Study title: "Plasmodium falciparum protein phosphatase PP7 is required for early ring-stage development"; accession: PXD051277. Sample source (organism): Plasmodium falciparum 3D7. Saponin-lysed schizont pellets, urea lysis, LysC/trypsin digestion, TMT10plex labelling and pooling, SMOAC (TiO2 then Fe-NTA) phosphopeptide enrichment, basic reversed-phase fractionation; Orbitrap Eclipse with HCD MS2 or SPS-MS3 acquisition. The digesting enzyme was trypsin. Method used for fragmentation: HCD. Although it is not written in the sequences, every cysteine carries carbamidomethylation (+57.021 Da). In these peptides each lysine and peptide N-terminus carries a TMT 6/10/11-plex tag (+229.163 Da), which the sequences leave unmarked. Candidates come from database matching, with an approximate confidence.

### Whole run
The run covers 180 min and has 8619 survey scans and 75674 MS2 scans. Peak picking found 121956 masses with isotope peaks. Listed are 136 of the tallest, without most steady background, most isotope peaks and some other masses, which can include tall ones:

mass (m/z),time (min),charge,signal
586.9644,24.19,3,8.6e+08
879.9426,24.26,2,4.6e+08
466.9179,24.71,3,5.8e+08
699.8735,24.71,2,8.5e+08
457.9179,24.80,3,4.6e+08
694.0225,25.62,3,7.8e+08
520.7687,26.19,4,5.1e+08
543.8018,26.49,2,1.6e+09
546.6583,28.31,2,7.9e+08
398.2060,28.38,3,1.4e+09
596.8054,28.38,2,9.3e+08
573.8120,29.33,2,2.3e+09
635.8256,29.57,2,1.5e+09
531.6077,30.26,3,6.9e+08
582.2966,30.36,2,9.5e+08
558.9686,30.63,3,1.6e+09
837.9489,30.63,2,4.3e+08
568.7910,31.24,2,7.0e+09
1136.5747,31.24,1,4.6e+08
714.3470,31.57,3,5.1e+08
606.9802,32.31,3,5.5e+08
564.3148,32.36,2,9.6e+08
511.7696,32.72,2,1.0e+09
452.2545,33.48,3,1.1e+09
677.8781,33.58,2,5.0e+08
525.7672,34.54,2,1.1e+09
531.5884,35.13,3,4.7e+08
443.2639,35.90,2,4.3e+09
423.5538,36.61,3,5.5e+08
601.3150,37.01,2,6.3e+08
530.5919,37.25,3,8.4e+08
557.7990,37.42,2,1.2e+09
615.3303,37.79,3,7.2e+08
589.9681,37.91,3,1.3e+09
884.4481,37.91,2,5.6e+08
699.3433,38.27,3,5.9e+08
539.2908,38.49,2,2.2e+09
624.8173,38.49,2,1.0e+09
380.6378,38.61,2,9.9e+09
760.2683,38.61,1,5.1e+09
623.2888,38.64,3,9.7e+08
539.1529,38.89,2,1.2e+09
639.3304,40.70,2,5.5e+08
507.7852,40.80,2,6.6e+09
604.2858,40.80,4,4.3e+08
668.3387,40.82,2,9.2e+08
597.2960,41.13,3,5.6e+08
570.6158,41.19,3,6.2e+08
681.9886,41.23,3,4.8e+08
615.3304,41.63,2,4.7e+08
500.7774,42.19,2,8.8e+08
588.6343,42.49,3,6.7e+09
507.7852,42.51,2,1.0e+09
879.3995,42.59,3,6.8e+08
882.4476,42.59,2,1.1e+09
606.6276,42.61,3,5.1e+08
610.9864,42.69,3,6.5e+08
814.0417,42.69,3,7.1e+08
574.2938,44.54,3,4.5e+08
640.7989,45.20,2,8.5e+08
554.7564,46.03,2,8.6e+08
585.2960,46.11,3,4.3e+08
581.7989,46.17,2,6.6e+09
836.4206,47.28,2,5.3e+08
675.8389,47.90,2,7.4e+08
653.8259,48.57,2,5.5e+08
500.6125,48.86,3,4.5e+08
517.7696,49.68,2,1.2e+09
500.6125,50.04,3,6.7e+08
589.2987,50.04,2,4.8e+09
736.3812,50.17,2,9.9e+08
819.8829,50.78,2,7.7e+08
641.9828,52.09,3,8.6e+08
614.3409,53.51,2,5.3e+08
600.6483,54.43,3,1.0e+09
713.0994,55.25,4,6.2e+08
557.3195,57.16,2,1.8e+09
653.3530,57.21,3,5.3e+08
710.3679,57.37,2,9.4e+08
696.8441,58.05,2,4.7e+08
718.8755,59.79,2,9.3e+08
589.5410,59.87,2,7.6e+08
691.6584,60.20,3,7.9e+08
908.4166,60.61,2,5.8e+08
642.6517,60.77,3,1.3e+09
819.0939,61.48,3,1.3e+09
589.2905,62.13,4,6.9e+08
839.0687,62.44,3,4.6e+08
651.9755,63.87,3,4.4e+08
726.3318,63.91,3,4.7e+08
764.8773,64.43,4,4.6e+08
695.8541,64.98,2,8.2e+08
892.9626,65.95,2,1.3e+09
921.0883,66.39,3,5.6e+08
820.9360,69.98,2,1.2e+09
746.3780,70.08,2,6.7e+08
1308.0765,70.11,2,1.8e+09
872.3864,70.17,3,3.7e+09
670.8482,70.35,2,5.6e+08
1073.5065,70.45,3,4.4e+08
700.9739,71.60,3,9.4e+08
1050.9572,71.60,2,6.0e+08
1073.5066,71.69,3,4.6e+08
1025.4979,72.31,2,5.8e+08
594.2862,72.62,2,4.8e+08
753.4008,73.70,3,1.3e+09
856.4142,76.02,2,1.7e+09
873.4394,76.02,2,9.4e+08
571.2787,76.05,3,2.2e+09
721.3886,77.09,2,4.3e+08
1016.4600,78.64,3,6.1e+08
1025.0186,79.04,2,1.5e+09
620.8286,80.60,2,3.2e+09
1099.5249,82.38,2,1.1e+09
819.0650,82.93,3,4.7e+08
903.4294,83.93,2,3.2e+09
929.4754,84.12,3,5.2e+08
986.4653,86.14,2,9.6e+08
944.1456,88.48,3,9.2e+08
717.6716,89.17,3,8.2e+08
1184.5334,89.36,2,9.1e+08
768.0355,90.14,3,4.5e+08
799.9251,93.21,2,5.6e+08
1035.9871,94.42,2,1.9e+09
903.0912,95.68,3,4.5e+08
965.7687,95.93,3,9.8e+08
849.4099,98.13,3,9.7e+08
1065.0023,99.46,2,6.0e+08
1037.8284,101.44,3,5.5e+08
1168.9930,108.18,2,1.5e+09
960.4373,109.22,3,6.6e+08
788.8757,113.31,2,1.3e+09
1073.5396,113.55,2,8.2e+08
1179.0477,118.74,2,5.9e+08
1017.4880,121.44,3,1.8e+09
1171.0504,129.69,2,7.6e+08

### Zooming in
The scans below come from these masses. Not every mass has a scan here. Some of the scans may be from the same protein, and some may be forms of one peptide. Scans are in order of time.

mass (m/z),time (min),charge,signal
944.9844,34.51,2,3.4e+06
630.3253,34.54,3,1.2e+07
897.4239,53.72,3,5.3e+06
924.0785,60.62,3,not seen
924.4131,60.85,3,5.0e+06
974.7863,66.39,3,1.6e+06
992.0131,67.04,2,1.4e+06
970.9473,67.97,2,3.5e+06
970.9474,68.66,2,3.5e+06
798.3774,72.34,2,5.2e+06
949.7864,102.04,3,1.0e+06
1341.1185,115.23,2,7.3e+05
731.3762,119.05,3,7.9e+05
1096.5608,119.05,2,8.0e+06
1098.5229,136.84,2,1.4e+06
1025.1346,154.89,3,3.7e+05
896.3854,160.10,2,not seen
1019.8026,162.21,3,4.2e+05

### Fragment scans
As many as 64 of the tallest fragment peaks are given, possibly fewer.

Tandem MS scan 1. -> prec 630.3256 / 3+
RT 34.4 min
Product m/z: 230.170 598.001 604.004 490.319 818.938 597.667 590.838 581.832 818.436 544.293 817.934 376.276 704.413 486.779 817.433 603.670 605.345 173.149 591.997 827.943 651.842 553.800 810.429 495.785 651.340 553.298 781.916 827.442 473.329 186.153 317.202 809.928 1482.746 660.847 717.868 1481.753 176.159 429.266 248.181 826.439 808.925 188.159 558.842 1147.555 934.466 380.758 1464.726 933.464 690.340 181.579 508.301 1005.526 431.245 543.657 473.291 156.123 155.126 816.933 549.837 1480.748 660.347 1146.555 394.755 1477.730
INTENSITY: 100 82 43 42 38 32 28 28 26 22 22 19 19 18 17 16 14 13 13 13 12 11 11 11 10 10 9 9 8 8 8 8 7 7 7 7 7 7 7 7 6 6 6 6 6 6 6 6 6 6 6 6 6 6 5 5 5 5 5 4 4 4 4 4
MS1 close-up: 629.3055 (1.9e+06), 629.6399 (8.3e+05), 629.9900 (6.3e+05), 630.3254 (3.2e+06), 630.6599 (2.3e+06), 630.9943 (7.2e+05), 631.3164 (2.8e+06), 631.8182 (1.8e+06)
ID: SNKS[+79.9663]DDVDNK [0.99]
From: AP2 domain transcription factor, putative (PF3D7_1239200, Q8I531)
Peak assignments: 230.170 [tag ion], 317.202 [b1], 376.276 [y1], 394.755 [b3²⁺], 429.266 [b4-H3PO4²⁺], 431.245 [b2], 473.291 [y2-NH3], 486.779 [b5-H3PO4²⁺], 490.319 [y2], 544.293 [b6-H3PO4²⁺], 597.667 [p-H3PO4³⁺], 605.345 [y3], 651.340 [b8-H3PO4²⁺], 651.842 [b8-H3PO4²⁺ M+1], 704.413 [y4], 934.466 [y6]

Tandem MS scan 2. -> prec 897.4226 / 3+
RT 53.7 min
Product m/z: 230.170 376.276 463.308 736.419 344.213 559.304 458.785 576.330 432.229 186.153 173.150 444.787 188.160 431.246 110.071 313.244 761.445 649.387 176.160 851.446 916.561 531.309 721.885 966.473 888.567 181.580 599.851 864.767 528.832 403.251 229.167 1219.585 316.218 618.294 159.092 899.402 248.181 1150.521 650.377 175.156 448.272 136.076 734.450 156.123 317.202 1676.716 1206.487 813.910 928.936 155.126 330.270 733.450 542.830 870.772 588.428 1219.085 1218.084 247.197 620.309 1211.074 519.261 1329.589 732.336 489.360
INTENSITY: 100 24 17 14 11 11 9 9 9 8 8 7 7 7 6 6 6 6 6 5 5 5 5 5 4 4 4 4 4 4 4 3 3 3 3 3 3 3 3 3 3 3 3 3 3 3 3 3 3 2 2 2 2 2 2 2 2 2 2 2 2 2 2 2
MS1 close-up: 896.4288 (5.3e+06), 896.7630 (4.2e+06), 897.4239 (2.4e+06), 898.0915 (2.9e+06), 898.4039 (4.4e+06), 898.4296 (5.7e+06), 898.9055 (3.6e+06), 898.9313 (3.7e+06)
ID: NSQKPANEDS[+79.9663]DDDSWSK [0.99]
From: AP2 domain transcription factor, putative (PF3D7_1239200, Q8I531)
Peak assignments: 159.092 [immonium W], 230.170 [tag ion], 316.218 [a1], 344.213 [b1], 376.276 [y1], 403.251 [a2], 431.246 [b2], 458.785 [b4²⁺], 463.308 [y2], 531.309 [a3], 542.830 [b6²⁺], 559.304 [b3], 599.851 [b7²⁺], 649.387 [y3], 721.885 [b9²⁺], 736.419 [y4], 813.910 [b11-H3PO4²⁺], 851.446 [y5], 864.767 [p-H3PO4³⁺], 888.567 [a4], 916.561 [b4], 928.936 [b13-H3PO4²⁺], 966.473 [y6], 1150.521 [y8-H3PO4], 1676.716 [y13-H3PO4]

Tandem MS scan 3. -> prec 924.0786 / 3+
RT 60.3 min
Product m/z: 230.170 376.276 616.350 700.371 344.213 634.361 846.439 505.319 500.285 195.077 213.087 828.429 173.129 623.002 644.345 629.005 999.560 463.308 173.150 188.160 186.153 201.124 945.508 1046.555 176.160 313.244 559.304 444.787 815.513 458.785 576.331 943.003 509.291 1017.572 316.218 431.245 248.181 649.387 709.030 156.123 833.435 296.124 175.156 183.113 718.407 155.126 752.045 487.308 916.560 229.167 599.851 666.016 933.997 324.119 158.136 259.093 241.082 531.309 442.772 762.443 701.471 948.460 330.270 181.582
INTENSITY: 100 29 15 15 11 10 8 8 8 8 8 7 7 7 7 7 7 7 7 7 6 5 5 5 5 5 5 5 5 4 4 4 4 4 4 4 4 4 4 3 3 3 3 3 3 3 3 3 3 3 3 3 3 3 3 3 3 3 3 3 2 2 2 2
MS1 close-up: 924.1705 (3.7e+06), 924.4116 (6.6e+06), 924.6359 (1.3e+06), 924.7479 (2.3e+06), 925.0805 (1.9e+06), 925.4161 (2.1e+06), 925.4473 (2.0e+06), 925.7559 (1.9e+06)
Compared with scan 2, the neutral mass is about 79.97 Da heavier. Shared peaks include that scan's b2, b3, b4, b4²⁺, b7²⁺, y1, y2 and y3.
ID: NSQKPANEDS[+79.9663]DDDS[+79.9663]WSK [0.99]
From: AP2 domain transcription factor, putative (PF3D7_1239200, Q8I531)
Peak assignments: 230.170 [tag ion], 316.218 [a1], 344.213 [b1], 376.276 [y1], 431.245 [b2], 458.785 [b4²⁺], 463.308 [y2], 531.309 [a3], 559.304 [b3], 599.851 [b7²⁺], 649.387 [y3], 718.407 [y4-H3PO4], 833.435 [y5-H3PO4], 916.560 [b4], 948.460 [y6-H3PO4]

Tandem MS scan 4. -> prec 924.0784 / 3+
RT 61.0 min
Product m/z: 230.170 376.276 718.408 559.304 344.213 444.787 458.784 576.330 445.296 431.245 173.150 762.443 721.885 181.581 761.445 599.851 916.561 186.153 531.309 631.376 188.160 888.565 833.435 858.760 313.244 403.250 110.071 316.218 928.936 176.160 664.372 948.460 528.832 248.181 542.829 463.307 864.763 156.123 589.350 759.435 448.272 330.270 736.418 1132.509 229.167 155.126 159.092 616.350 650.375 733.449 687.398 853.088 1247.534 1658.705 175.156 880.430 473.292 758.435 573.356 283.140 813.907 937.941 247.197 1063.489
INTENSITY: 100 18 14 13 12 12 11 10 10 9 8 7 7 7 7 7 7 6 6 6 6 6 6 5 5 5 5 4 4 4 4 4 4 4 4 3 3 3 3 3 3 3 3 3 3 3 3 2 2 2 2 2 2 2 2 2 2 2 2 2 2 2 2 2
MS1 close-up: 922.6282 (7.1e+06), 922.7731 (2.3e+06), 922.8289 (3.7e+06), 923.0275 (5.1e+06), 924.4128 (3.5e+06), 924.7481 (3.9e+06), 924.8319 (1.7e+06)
Same precursor as scan 3. A modification may sit on another residue here, which would move the fragments between the two sites. Shared peaks include that scan's b1, b2, b3, b4, b4²⁺, b7²⁺ and y1.
ID: NSQKPANEDS[+79.9663]DDDSWS[+79.9663]K [0.75] / NSQKPANEDS[+79.9663]DDDS[+79.9663]WSK [0.20]
Too few site-determining ions to place the modification firmly.
From: AP2 domain transcription factor, putative (PF3D7_1239200, Q8I531)
Peak assignments (top candidate): 159.092 [immonium W], 230.170 [tag ion], 283.140 [internal PAN], 316.218 [a1], 344.213 [b1], 376.276 [y1], 403.250 [a2], 431.245 [b2], 445.296 [y2-H3PO4], 458.784 [b4²⁺], 531.309 [a3], 542.829 [b6²⁺], 559.304 [b3], 573.356 [internal SQK], 599.851 [b7²⁺], 631.376 [y3-H3PO4], 664.372 [b8²⁺], 718.408 [y4-H3PO4], 721.885 [b9²⁺], 813.907 [b11-H3PO4²⁺], 833.435 [y5-H3PO4], 888.565 [a4], 916.561 [b4], 928.936 [b13-H3PO4²⁺], 948.460 [y6-H3PO4], 1063.489 [y7-H3PO4]

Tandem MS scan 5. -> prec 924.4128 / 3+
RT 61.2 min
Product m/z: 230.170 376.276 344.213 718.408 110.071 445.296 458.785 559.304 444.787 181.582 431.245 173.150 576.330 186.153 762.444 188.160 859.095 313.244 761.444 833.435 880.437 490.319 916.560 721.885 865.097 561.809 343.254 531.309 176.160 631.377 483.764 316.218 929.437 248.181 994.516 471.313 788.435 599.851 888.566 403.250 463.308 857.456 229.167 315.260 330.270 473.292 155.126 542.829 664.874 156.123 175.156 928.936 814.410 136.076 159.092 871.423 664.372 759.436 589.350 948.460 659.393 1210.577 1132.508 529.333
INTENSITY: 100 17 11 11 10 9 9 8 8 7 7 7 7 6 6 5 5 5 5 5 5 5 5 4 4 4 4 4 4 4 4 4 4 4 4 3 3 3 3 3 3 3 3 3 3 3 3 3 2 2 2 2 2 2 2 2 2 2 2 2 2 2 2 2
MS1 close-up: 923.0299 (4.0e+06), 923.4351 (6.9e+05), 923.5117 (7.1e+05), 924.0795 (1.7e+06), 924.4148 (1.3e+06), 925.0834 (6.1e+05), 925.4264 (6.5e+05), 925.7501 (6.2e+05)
ID: NSQKPANEDS[+79.9663]DDDSWS[+79.9663]K picked at isotope +1 [0.65] / NSQKPANEDS[+79.9663]DDDS[+79.9663]WSK picked at isotope +1 [0.35]
Too few site-determining ions to place the modification firmly.
From: AP2 domain transcription factor, putative (PF3D7_1239200, Q8I531)
Peak assignments (top candidate): 159.092 [immonium W], 230.170 [tag ion], 316.218 [a1], 344.213 [b1], 376.276 [y1], 403.250 [a2], 431.245 [b2], 445.296 [y2-H3PO4], 458.785 [b4²⁺], 531.309 [a3], 542.829 [b6²⁺], 559.304 [b3], 599.851 [b7²⁺], 631.377 [y3-H3PO4], 664.372 [b8²⁺], 664.874 [b8²⁺ M+1], 718.408 [y4-H3PO4], 721.885 [b9²⁺], 833.435 [y5-H3PO4], 871.423 [b12-H3PO4²⁺], 888.566 [a4], 916.560 [b4], 928.936 [b13-H3PO4²⁺], 929.437 [b13-H3PO4²⁺ M+1], 948.460 [y6-H3PO4]

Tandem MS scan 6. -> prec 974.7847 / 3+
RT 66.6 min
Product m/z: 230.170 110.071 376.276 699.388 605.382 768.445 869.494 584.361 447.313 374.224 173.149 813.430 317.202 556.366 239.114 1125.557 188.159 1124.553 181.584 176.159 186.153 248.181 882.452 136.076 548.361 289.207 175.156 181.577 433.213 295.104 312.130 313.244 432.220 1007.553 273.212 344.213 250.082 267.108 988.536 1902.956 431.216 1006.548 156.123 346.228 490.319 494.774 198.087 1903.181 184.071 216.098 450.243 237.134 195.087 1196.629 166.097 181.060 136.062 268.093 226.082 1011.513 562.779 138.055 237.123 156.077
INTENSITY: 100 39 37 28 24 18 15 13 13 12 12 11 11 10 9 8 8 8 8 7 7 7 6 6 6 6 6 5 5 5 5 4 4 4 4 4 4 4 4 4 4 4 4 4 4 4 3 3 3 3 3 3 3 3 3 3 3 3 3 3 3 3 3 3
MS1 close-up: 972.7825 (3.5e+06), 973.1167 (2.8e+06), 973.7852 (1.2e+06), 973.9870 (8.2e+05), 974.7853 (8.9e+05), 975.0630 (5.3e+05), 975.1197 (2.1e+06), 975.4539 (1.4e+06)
ID: SGPLDNS[+79.9663]QNVSQS[+79.9663]NVHTYGTAK [0.55] / SGPLDNS[+79.9663]QNVS[+79.9663]QSNVHTYGTAK [0.45]
Too few site-determining ions to place the modification firmly.
From: AP2 domain transcription factor, putative (PF3D7_1239200, Q8I531)
Peak assignments (top candidate): 110.071 [immonium H], 136.076 [immonium Y], 198.087 [internal SQ-H2O], 216.098 [internal SQ], 230.170 [tag ion], 237.134 [internal VH], 239.114 [internal HT], 289.207 [a1], 317.202 [b1], 346.228 [a2], 374.224 [b2], 376.276 [y1], 447.313 [y2], 494.774 [y7-H2O²⁺], 548.361 [y3], 556.366 [a4], 584.361 [b4], 605.382 [y4], 699.388 [b5], 768.445 [y5], 813.430 [b6], 869.494 [y6], 882.452 [b7-H3PO4], 988.536 [y7-H2O], 1006.548 [y7], 1007.553 [y7 M+1], 1124.553 [b9-H3PO4], 1125.557 [b9-H3PO4 M+1]

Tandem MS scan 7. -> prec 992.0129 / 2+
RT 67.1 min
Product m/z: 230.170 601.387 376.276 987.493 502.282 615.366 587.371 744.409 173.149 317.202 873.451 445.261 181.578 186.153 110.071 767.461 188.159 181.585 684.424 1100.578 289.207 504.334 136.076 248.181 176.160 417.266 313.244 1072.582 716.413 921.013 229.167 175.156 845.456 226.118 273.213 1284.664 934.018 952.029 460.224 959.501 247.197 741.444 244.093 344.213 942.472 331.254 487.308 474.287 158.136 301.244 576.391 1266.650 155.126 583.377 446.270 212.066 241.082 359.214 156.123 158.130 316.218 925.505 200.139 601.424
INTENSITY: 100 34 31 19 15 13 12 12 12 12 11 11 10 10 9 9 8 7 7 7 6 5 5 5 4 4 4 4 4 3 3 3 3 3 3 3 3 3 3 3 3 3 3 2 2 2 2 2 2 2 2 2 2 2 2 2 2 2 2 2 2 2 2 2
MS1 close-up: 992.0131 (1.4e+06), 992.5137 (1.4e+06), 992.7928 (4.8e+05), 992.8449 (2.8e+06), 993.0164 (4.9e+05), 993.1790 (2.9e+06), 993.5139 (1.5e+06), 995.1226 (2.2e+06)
ID: SQGIEENLTT[+79.9663]PQK [0.95]
From: Uncharacterized protein (PF3D7_0619300, C6KT33)
Peak assignments: 226.118 [internal PQ], 230.170 [tag ion], 244.093 [internal EN], 289.207 [a1], 317.202 [b1], 376.276 [y1], 417.266 [a2], 445.261 [b2], 474.287 [a3], 487.308 [y2-NH3], 502.282 [b3], 504.334 [y2], 583.377 [y3-H2O], 587.371 [a4], 601.387 [y3], 615.366 [b4], 684.424 [y4-H3PO4], 716.413 [a5], 744.409 [b5], 845.456 [a6], 873.451 [b6], 959.501 [a7], 987.493 [b7], 1072.582 [a8], 1100.578 [b8], 1284.664 [b10-H3PO4]

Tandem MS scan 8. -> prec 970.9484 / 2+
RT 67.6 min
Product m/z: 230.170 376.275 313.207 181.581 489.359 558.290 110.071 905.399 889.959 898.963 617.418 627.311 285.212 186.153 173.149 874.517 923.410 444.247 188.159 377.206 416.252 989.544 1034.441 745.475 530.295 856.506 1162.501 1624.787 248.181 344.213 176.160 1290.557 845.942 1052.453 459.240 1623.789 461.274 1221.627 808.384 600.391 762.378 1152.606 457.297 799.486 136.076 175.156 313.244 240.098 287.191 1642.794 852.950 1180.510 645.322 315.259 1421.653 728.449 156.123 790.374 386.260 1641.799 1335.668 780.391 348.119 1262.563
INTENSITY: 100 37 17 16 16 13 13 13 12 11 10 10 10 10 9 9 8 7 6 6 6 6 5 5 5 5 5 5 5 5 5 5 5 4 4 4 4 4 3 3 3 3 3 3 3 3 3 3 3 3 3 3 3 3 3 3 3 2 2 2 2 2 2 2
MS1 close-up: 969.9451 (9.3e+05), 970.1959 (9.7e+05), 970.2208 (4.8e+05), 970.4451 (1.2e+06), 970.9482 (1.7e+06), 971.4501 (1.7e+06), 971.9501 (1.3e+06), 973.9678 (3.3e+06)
ID: M[+15.9949]MNS[+79.9663]YDEQQLK [0.98]
From: AP2 domain transcription factor, putative (PF3D7_1239200, Q8I531)
Peak assignments: 136.076 [immonium Y], 230.170 [tag ion], 376.275 [y1], 377.206 [b1], 444.247 [b2-CH4SO], 489.359 [y2], 558.290 [b3-CH4SO], 600.391 [y3-NH3], 617.418 [y3], 728.449 [y4-NH3], 745.475 [y4], 856.506 [y5-H2O], 874.517 [y5], 989.544 [y6], 1152.606 [y7], 1221.627 [y8-H3PO4], 1335.668 [y9-H3PO4]

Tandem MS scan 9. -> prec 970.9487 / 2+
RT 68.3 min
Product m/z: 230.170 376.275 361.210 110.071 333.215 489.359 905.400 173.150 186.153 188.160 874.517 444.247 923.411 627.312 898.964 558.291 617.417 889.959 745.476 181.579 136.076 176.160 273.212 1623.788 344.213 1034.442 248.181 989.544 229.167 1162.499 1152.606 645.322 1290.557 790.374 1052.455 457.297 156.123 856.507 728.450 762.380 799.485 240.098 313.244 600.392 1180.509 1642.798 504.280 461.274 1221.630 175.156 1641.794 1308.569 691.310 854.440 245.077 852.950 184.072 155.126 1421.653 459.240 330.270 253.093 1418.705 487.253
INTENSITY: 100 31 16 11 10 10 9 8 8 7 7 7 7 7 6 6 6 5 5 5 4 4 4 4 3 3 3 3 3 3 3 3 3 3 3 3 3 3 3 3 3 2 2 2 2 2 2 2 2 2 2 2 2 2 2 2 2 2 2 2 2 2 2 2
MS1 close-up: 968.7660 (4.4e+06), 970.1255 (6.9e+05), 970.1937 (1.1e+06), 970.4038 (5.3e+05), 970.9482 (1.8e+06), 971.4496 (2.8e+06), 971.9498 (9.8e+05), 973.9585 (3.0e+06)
The same precursor as scan 8. A modification may sit on another residue here, which would move the fragments between the two sites. The peaks in common include scan 8's y1, y2, y3, y4, y5, y6 and y7.
ID: MM[+15.9949]NS[+79.9663]YDEQQLK [0.95]
From: AP2 domain transcription factor, putative (PF3D7_1239200, Q8I531)
Peak assignments: 136.076 [immonium Y], 230.170 [tag ion], 333.215 [a1], 361.210 [b1], 376.275 [y1], 444.247 [b2-CH4SO], 489.359 [y2], 558.291 [b3-CH4SO], 600.392 [y3-NH3], 617.417 [y3], 691.310 [b4-H3PO4], 728.450 [y4-NH3], 745.476 [y4], 856.507 [y5-H2O], 874.517 [y5], 989.544 [y6], 1152.606 [y7], 1221.630 [y8-H3PO4]

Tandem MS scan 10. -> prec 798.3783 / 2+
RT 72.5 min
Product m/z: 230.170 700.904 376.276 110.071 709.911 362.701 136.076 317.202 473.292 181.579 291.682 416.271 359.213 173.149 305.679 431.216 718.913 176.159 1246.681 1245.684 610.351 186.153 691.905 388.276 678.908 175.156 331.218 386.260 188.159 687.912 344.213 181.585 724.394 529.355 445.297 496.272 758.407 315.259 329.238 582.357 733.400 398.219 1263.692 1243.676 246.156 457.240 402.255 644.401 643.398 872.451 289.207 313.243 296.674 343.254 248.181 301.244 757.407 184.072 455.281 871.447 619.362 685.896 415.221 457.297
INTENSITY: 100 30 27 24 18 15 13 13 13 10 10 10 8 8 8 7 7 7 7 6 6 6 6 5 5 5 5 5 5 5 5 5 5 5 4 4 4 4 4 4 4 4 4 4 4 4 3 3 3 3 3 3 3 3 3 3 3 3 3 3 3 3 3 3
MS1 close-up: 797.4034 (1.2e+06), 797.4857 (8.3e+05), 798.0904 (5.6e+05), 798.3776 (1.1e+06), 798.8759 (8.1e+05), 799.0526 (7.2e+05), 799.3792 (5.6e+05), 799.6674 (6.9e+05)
ID: SVLNS[+79.9663]S[+79.9663]NEK [0.90]
From: Uncharacterized protein (PF3D7_0111400, B9ZSI9)
Peak assignments: 230.170 [tag ion], 289.207 [a1], 317.202 [b1], 376.276 [y1], 388.276 [a2], 416.271 [b2], 529.355 [b3], 619.362 [y3], 643.398 [b4]

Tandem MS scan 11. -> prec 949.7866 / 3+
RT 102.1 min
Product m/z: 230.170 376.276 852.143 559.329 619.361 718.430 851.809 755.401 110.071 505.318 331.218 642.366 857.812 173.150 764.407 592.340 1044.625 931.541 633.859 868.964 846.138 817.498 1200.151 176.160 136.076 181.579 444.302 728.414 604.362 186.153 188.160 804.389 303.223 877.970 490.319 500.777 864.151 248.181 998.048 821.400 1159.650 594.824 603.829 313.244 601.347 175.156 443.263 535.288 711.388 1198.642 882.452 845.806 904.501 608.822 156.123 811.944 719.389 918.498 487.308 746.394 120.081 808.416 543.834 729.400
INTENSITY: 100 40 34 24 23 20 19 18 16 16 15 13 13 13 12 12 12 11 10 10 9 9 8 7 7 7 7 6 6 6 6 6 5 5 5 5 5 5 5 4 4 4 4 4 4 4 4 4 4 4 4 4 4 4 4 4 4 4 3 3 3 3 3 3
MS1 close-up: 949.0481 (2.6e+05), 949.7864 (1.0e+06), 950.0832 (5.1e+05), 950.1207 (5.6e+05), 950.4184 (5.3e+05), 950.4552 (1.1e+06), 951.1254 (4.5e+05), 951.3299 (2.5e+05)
ID: TLDT[+79.9663]S[+79.9663]KDT[+79.9663]QDINVVNEK [0.40]
From: AP2 domain transcription factor, putative (PF3D7_1239200, Q8I531), if the peptide is right
Peak assignments: 230.170 [tag ion], 303.223 [a1], 331.218 [b1], 376.276 [y1], 444.302 [b2], 487.308 [y2-H2O], 505.318 [y2], 559.329 [b3], 601.347 [y3-H2O], 619.361 [y3], 642.366 [b4-H3PO4], 718.430 [y4], 817.498 [y5], 931.541 [y6], 1044.625 [y7], 1159.650 [y8]

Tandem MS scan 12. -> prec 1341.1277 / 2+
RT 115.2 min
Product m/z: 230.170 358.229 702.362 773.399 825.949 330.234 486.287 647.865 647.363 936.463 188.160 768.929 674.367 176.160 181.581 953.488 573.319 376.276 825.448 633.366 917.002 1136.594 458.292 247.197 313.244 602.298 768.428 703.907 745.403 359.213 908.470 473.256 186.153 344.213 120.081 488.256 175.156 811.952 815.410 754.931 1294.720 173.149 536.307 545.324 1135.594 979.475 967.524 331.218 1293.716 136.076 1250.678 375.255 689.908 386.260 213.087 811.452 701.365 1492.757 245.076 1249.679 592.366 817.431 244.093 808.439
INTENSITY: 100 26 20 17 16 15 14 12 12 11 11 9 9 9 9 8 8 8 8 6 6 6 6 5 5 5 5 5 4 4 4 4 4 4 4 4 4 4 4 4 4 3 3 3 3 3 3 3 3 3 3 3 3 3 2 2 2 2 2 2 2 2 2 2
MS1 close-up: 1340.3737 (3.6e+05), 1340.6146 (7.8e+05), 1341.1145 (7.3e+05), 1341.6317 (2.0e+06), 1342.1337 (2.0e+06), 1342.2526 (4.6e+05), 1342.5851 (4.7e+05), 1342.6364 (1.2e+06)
ID: NEEVNY[+79.9663]IINEVDSSNDCK picked at isotope +1 [0.25] / NEEVNYIINEVDS[+79.9663]SNDCK picked at isotope +1 [0.20] / NEEVNYIINEVDSS[+79.9663]NDCK picked at isotope +1 [0.15]
Too few site-determining ions to place the modification firmly.
From: AP2 domain transcription factor, putative (PF3D7_1239200, Q8I531), if the peptide is right
Peak assignments (top candidate): 136.076 [immonium Y], 230.170 [tag ion], 344.213 [b1], 376.276 [y1], 473.256 [b2], 536.307 [y2], 602.298 [b3], 701.365 [b4], 702.362 [b4 M+1], 815.410 [b5]

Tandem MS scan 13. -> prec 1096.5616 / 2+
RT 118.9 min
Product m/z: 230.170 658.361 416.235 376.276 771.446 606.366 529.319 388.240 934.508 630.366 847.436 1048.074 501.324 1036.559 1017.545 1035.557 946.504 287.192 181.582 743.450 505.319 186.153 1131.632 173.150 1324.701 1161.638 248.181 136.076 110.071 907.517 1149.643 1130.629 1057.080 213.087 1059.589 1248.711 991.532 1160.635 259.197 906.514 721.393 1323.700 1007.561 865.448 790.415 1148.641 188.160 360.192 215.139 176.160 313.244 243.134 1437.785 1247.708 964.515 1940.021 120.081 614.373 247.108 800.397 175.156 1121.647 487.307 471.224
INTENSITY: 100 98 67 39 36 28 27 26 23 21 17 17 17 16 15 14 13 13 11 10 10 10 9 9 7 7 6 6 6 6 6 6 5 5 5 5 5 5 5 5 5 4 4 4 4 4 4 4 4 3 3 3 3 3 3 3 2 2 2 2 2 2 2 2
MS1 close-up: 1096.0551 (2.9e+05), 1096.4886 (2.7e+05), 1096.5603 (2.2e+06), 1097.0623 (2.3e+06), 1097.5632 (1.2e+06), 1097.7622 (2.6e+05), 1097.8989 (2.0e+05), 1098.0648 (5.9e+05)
ID: GEIEIYTIVGS[+79.9663]DTEK [0.99]
From: Uncharacterized protein (PF3D7_0111400, B9ZSI9)
Peak assignments: 136.076 [immonium Y], 215.139 [internal TI], 230.170 [tag ion], 243.134 [internal EI], 259.197 [a1], 287.192 [b1], 376.276 [y1], 388.240 [a2], 416.235 [b2], 487.307 [y2-H2O], 501.324 [a3], 505.319 [y2], 529.319 [b3], 606.366 [y3], 630.366 [a4], 658.361 [b4], 721.393 [y4], 743.450 [a5], 771.446 [b5], 790.415 [y5-H3PO4], 847.436 [y6-H3PO4], 906.514 [a6], 934.508 [b6], 946.504 [y7-H3PO4], 1007.561 [a7], 1017.545 [b7-H2O], 1035.557 [b7], 1036.559 [b7 M+1], 1059.589 [y8-H3PO4], 1130.629 [b8-H2O], 1148.641 [b8], 1160.635 [y9-H3PO4], 1161.638 [y9-H3PO4 M+1], 1247.708 [b9], 1323.700 [y10-H3PO4]

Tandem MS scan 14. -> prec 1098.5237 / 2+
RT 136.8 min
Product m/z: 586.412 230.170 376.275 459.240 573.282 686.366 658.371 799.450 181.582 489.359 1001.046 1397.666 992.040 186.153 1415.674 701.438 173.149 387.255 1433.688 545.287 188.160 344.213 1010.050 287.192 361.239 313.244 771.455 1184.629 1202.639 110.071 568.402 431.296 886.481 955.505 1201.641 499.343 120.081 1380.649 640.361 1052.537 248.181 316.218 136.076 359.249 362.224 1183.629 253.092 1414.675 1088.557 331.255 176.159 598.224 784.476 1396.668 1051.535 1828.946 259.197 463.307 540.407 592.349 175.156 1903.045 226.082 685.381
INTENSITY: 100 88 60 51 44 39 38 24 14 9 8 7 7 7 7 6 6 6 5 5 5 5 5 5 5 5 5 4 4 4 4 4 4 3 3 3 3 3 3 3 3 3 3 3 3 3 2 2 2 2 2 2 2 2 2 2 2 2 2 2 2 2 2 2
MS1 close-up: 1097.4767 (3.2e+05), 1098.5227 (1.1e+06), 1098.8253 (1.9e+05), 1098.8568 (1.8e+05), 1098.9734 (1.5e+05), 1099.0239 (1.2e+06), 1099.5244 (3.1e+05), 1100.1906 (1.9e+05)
ID: GGDNIISS[+79.9663]NFT[+79.9663]DPLK [0.90] / GGDNIIS[+79.9663]SNFT[+79.9663]DPLK [0.10]
Too few site-determining ions to place the modification firmly.
From: AP2 domain transcription factor, putative (PF3D7_1239200, Q8I531)
Peak assignments (top candidate): 120.081 [immonium F], 230.170 [tag ion], 259.197 [a1], 287.192 [b1], 316.218 [a2], 344.213 [b2], 359.249 [y1-NH3], 376.275 [y1], 459.240 [b3], 489.359 [y2], 545.287 [a4], 568.402 [y3-H2O], 573.282 [b4], 586.412 [y3], 658.371 [a5], 686.366 [b5], 701.438 [y4], 771.455 [a6], 784.476 [y5-H3PO4], 799.450 [b6], 886.481 [b7], 955.505 [b8-H3PO4]

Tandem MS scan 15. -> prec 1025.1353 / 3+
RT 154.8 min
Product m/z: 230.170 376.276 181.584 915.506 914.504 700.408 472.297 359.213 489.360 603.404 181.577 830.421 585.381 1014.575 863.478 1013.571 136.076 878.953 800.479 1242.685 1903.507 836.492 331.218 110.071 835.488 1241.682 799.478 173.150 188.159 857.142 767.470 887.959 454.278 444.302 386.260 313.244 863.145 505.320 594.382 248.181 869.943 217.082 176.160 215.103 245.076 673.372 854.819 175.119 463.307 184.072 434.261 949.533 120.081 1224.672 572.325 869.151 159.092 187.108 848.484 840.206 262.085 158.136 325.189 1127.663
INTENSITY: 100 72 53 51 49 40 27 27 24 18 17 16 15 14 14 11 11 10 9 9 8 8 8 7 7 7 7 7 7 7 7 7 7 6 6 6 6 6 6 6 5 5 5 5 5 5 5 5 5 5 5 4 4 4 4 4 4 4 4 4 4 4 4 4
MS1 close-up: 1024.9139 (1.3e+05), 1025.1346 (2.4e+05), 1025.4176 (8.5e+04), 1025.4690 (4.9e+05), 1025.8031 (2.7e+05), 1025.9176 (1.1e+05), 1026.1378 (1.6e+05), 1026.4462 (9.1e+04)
ID: EIIDVDVLDENM[+15.9949]NS[+79.9663]NNS[+79.9663]YNIK [0.98]
From: AP2 domain transcription factor, putative (PF3D7_1239200, Q8I531)
Peak assignments: 136.076 [immonium Y], 187.108 [internal DV-CO], 215.103 [internal DV], 217.082 [internal DE-CO], 230.170 [tag ion], 245.076 [internal DE], 262.085 [internal NM[+15.9949]], 331.218 [a1], 359.213 [b1], 376.276 [y1], 444.302 [a2], 472.297 [b2], 489.360 [y2], 585.381 [b3], 603.404 [y3], 700.408 [b4], 799.478 [b5], 835.488 [y5-H3PO4], 836.492 [y5-H3PO4 M+1], 914.504 [b6], 915.506 [b6 M+1], 949.533 [y6-H3PO4], 1013.571 [b7], 1014.575 [b7 M+1], 1241.682 [b9], 1242.685 [b9 M+1]

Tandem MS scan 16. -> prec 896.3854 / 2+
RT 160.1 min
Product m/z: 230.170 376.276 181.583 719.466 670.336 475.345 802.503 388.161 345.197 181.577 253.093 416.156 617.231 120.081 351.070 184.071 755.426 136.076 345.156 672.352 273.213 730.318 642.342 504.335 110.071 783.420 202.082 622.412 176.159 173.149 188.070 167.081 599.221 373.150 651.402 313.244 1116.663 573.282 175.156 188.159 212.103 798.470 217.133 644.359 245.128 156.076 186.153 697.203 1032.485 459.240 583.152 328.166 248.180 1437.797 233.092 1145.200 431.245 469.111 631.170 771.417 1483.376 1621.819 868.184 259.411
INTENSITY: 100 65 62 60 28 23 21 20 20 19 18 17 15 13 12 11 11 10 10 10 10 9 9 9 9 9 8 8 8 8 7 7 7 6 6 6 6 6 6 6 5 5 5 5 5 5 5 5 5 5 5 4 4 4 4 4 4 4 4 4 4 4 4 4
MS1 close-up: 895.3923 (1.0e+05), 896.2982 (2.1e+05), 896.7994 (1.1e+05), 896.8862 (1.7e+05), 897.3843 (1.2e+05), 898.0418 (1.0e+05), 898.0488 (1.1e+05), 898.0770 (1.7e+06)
ID: no reliable match

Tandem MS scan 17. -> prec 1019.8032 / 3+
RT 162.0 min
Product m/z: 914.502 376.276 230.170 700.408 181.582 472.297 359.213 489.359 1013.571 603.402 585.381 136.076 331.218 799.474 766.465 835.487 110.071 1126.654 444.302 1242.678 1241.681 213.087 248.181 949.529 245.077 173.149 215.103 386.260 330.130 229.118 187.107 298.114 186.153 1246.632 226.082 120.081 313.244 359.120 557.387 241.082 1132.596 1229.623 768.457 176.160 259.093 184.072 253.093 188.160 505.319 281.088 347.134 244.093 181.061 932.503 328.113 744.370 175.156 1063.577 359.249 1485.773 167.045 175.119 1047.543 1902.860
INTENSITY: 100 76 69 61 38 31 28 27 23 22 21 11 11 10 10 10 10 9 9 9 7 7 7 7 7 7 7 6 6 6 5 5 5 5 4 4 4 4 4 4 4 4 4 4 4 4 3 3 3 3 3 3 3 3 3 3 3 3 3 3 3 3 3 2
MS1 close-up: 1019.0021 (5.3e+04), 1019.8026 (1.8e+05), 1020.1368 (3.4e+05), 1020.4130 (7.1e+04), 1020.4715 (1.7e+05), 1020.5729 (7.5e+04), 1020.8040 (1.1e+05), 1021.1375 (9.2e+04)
Relative to scan 15, the neutral mass is about 16.00 Da lighter. The peaks in common include that scan's b4, b5, b6, b7, b9, y1, y2 and y3.
ID: EIIDVDVLDENMNS[+79.9663]NNS[+79.9663]YNIK [0.99]
From: AP2 domain transcription factor, putative (PF3D7_1239200, Q8I531)
Peak assignments: 136.076 [immonium Y], 187.107 [internal DV-CO], 215.103 [internal DV], 226.082 [internal EN-H2O], 229.118 [internal ID], 230.170 [tag ion], 244.093 [internal EN], 245.077 [internal DE], 330.130 [internal DVD], 331.218 [a1], 359.120 [internal DEN], 359.213 [b1], 359.249 [y1-NH3], 376.276 [y1], 444.302 [a2], 472.297 [b2], 489.359 [y2], 557.387 [a3], 585.381 [b3], 603.402 [y3], 700.408 [b4], 766.465 [y4], 799.474 [b5], 835.487 [y5-H3PO4], 914.502 [b6], 949.529 [y6-H3PO4], 1013.571 [b7], 1063.577 [y7-H3PO4], 1126.654 [b8], 1241.681 [b9], 1242.678 [b9 M+1]

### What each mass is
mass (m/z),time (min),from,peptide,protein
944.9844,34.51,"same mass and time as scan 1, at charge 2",SNKS[+79.9663]DDVDNK,"AP2 domain transcription factor, putative (Q8I531)"
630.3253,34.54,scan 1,SNKS[+79.9663]DDVDNK,"AP2 domain transcription factor, putative (Q8I531)"
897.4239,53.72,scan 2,NSQKPANEDS[+79.9663]DDDSWSK,"AP2 domain transcription factor, putative (Q8I531)"
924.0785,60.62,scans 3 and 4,NSQKPANEDS[+79.9663]DDDS[+79.9663]WSK,"AP2 domain transcription factor, putative (Q8I531)"
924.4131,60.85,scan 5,NSQKPANEDS[+79.9663]DDDSWS[+79.9663]K picked at isotope +1 (site uncertain),"AP2 domain transcription factor, putative (Q8I531)"
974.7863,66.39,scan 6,SGPLDNS[+79.9663]QNVSQS[+79.9663]NVHTYGTAK (site uncertain),"AP2 domain transcription factor, putative (Q8I531)"
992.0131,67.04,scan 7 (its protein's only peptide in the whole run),SQGIEENLTT[+79.9663]PQK,Uncharacterized protein (C6KT33) (rests on one peptide)
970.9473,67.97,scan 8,M[+15.9949]MNS[+79.9663]YDEQQLK,"AP2 domain transcription factor, putative (Q8I531)"
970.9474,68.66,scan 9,MM[+15.9949]NS[+79.9663]YDEQQLK,"AP2 domain transcription factor, putative (Q8I531)"
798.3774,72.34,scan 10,SVLNS[+79.9663]S[+79.9663]NEK,Uncharacterized protein (B9ZSI9)
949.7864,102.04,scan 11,TLDT[+79.9663]S[+79.9663]KDT[+79.9663]QDINVVNEK (only a guess),"AP2 domain transcription factor, putative (Q8I531), if the peptide is right"
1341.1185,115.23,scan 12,NEEVNY[+79.9663]IINEVDSSNDCK picked at isotope +1 (only a guess),"AP2 domain transcription factor, putative (Q8I531), if the peptide is right"
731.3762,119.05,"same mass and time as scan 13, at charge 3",GEIEIYTIVGS[+79.9663]DTEK,Uncharacterized protein (B9ZSI9)
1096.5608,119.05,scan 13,GEIEIYTIVGS[+79.9663]DTEK,Uncharacterized protein (B9ZSI9)
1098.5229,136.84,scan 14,GGDNIISS[+79.9663]NFT[+79.9663]DPLK (site uncertain),"AP2 domain transcription factor, putative (Q8I531)"
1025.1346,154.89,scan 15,EIIDVDVLDENM[+15.9949]NS[+79.9663]NNS[+79.9663]YNIK,"AP2 domain transcription factor, putative (Q8I531)"
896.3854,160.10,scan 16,unlabelled,-
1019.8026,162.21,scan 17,EIIDVDVLDENMNS[+79.9663]NNS[+79.9663]YNIK,"AP2 domain transcription factor, putative (Q8I531)"

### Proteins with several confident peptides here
- Scans 1, 2, 3, 4, 5, 6, 8, 9, 14, 15 and 17: 6 peptides of AP2 domain transcription factor, putative (PF3D7_1239200, Q8I531). These scans cover residues 111-120, 1887-1897, 1988-2045 and 2338-2354 of its 2577 residues. Scans 11 and 12 may belong here too.
- Scans 10 and 13: 2 peptides of Uncharacterized protein (PF3D7_0111400, B9ZSI9). These scans cover residues 203-211 and 335-349 of its 718 residues.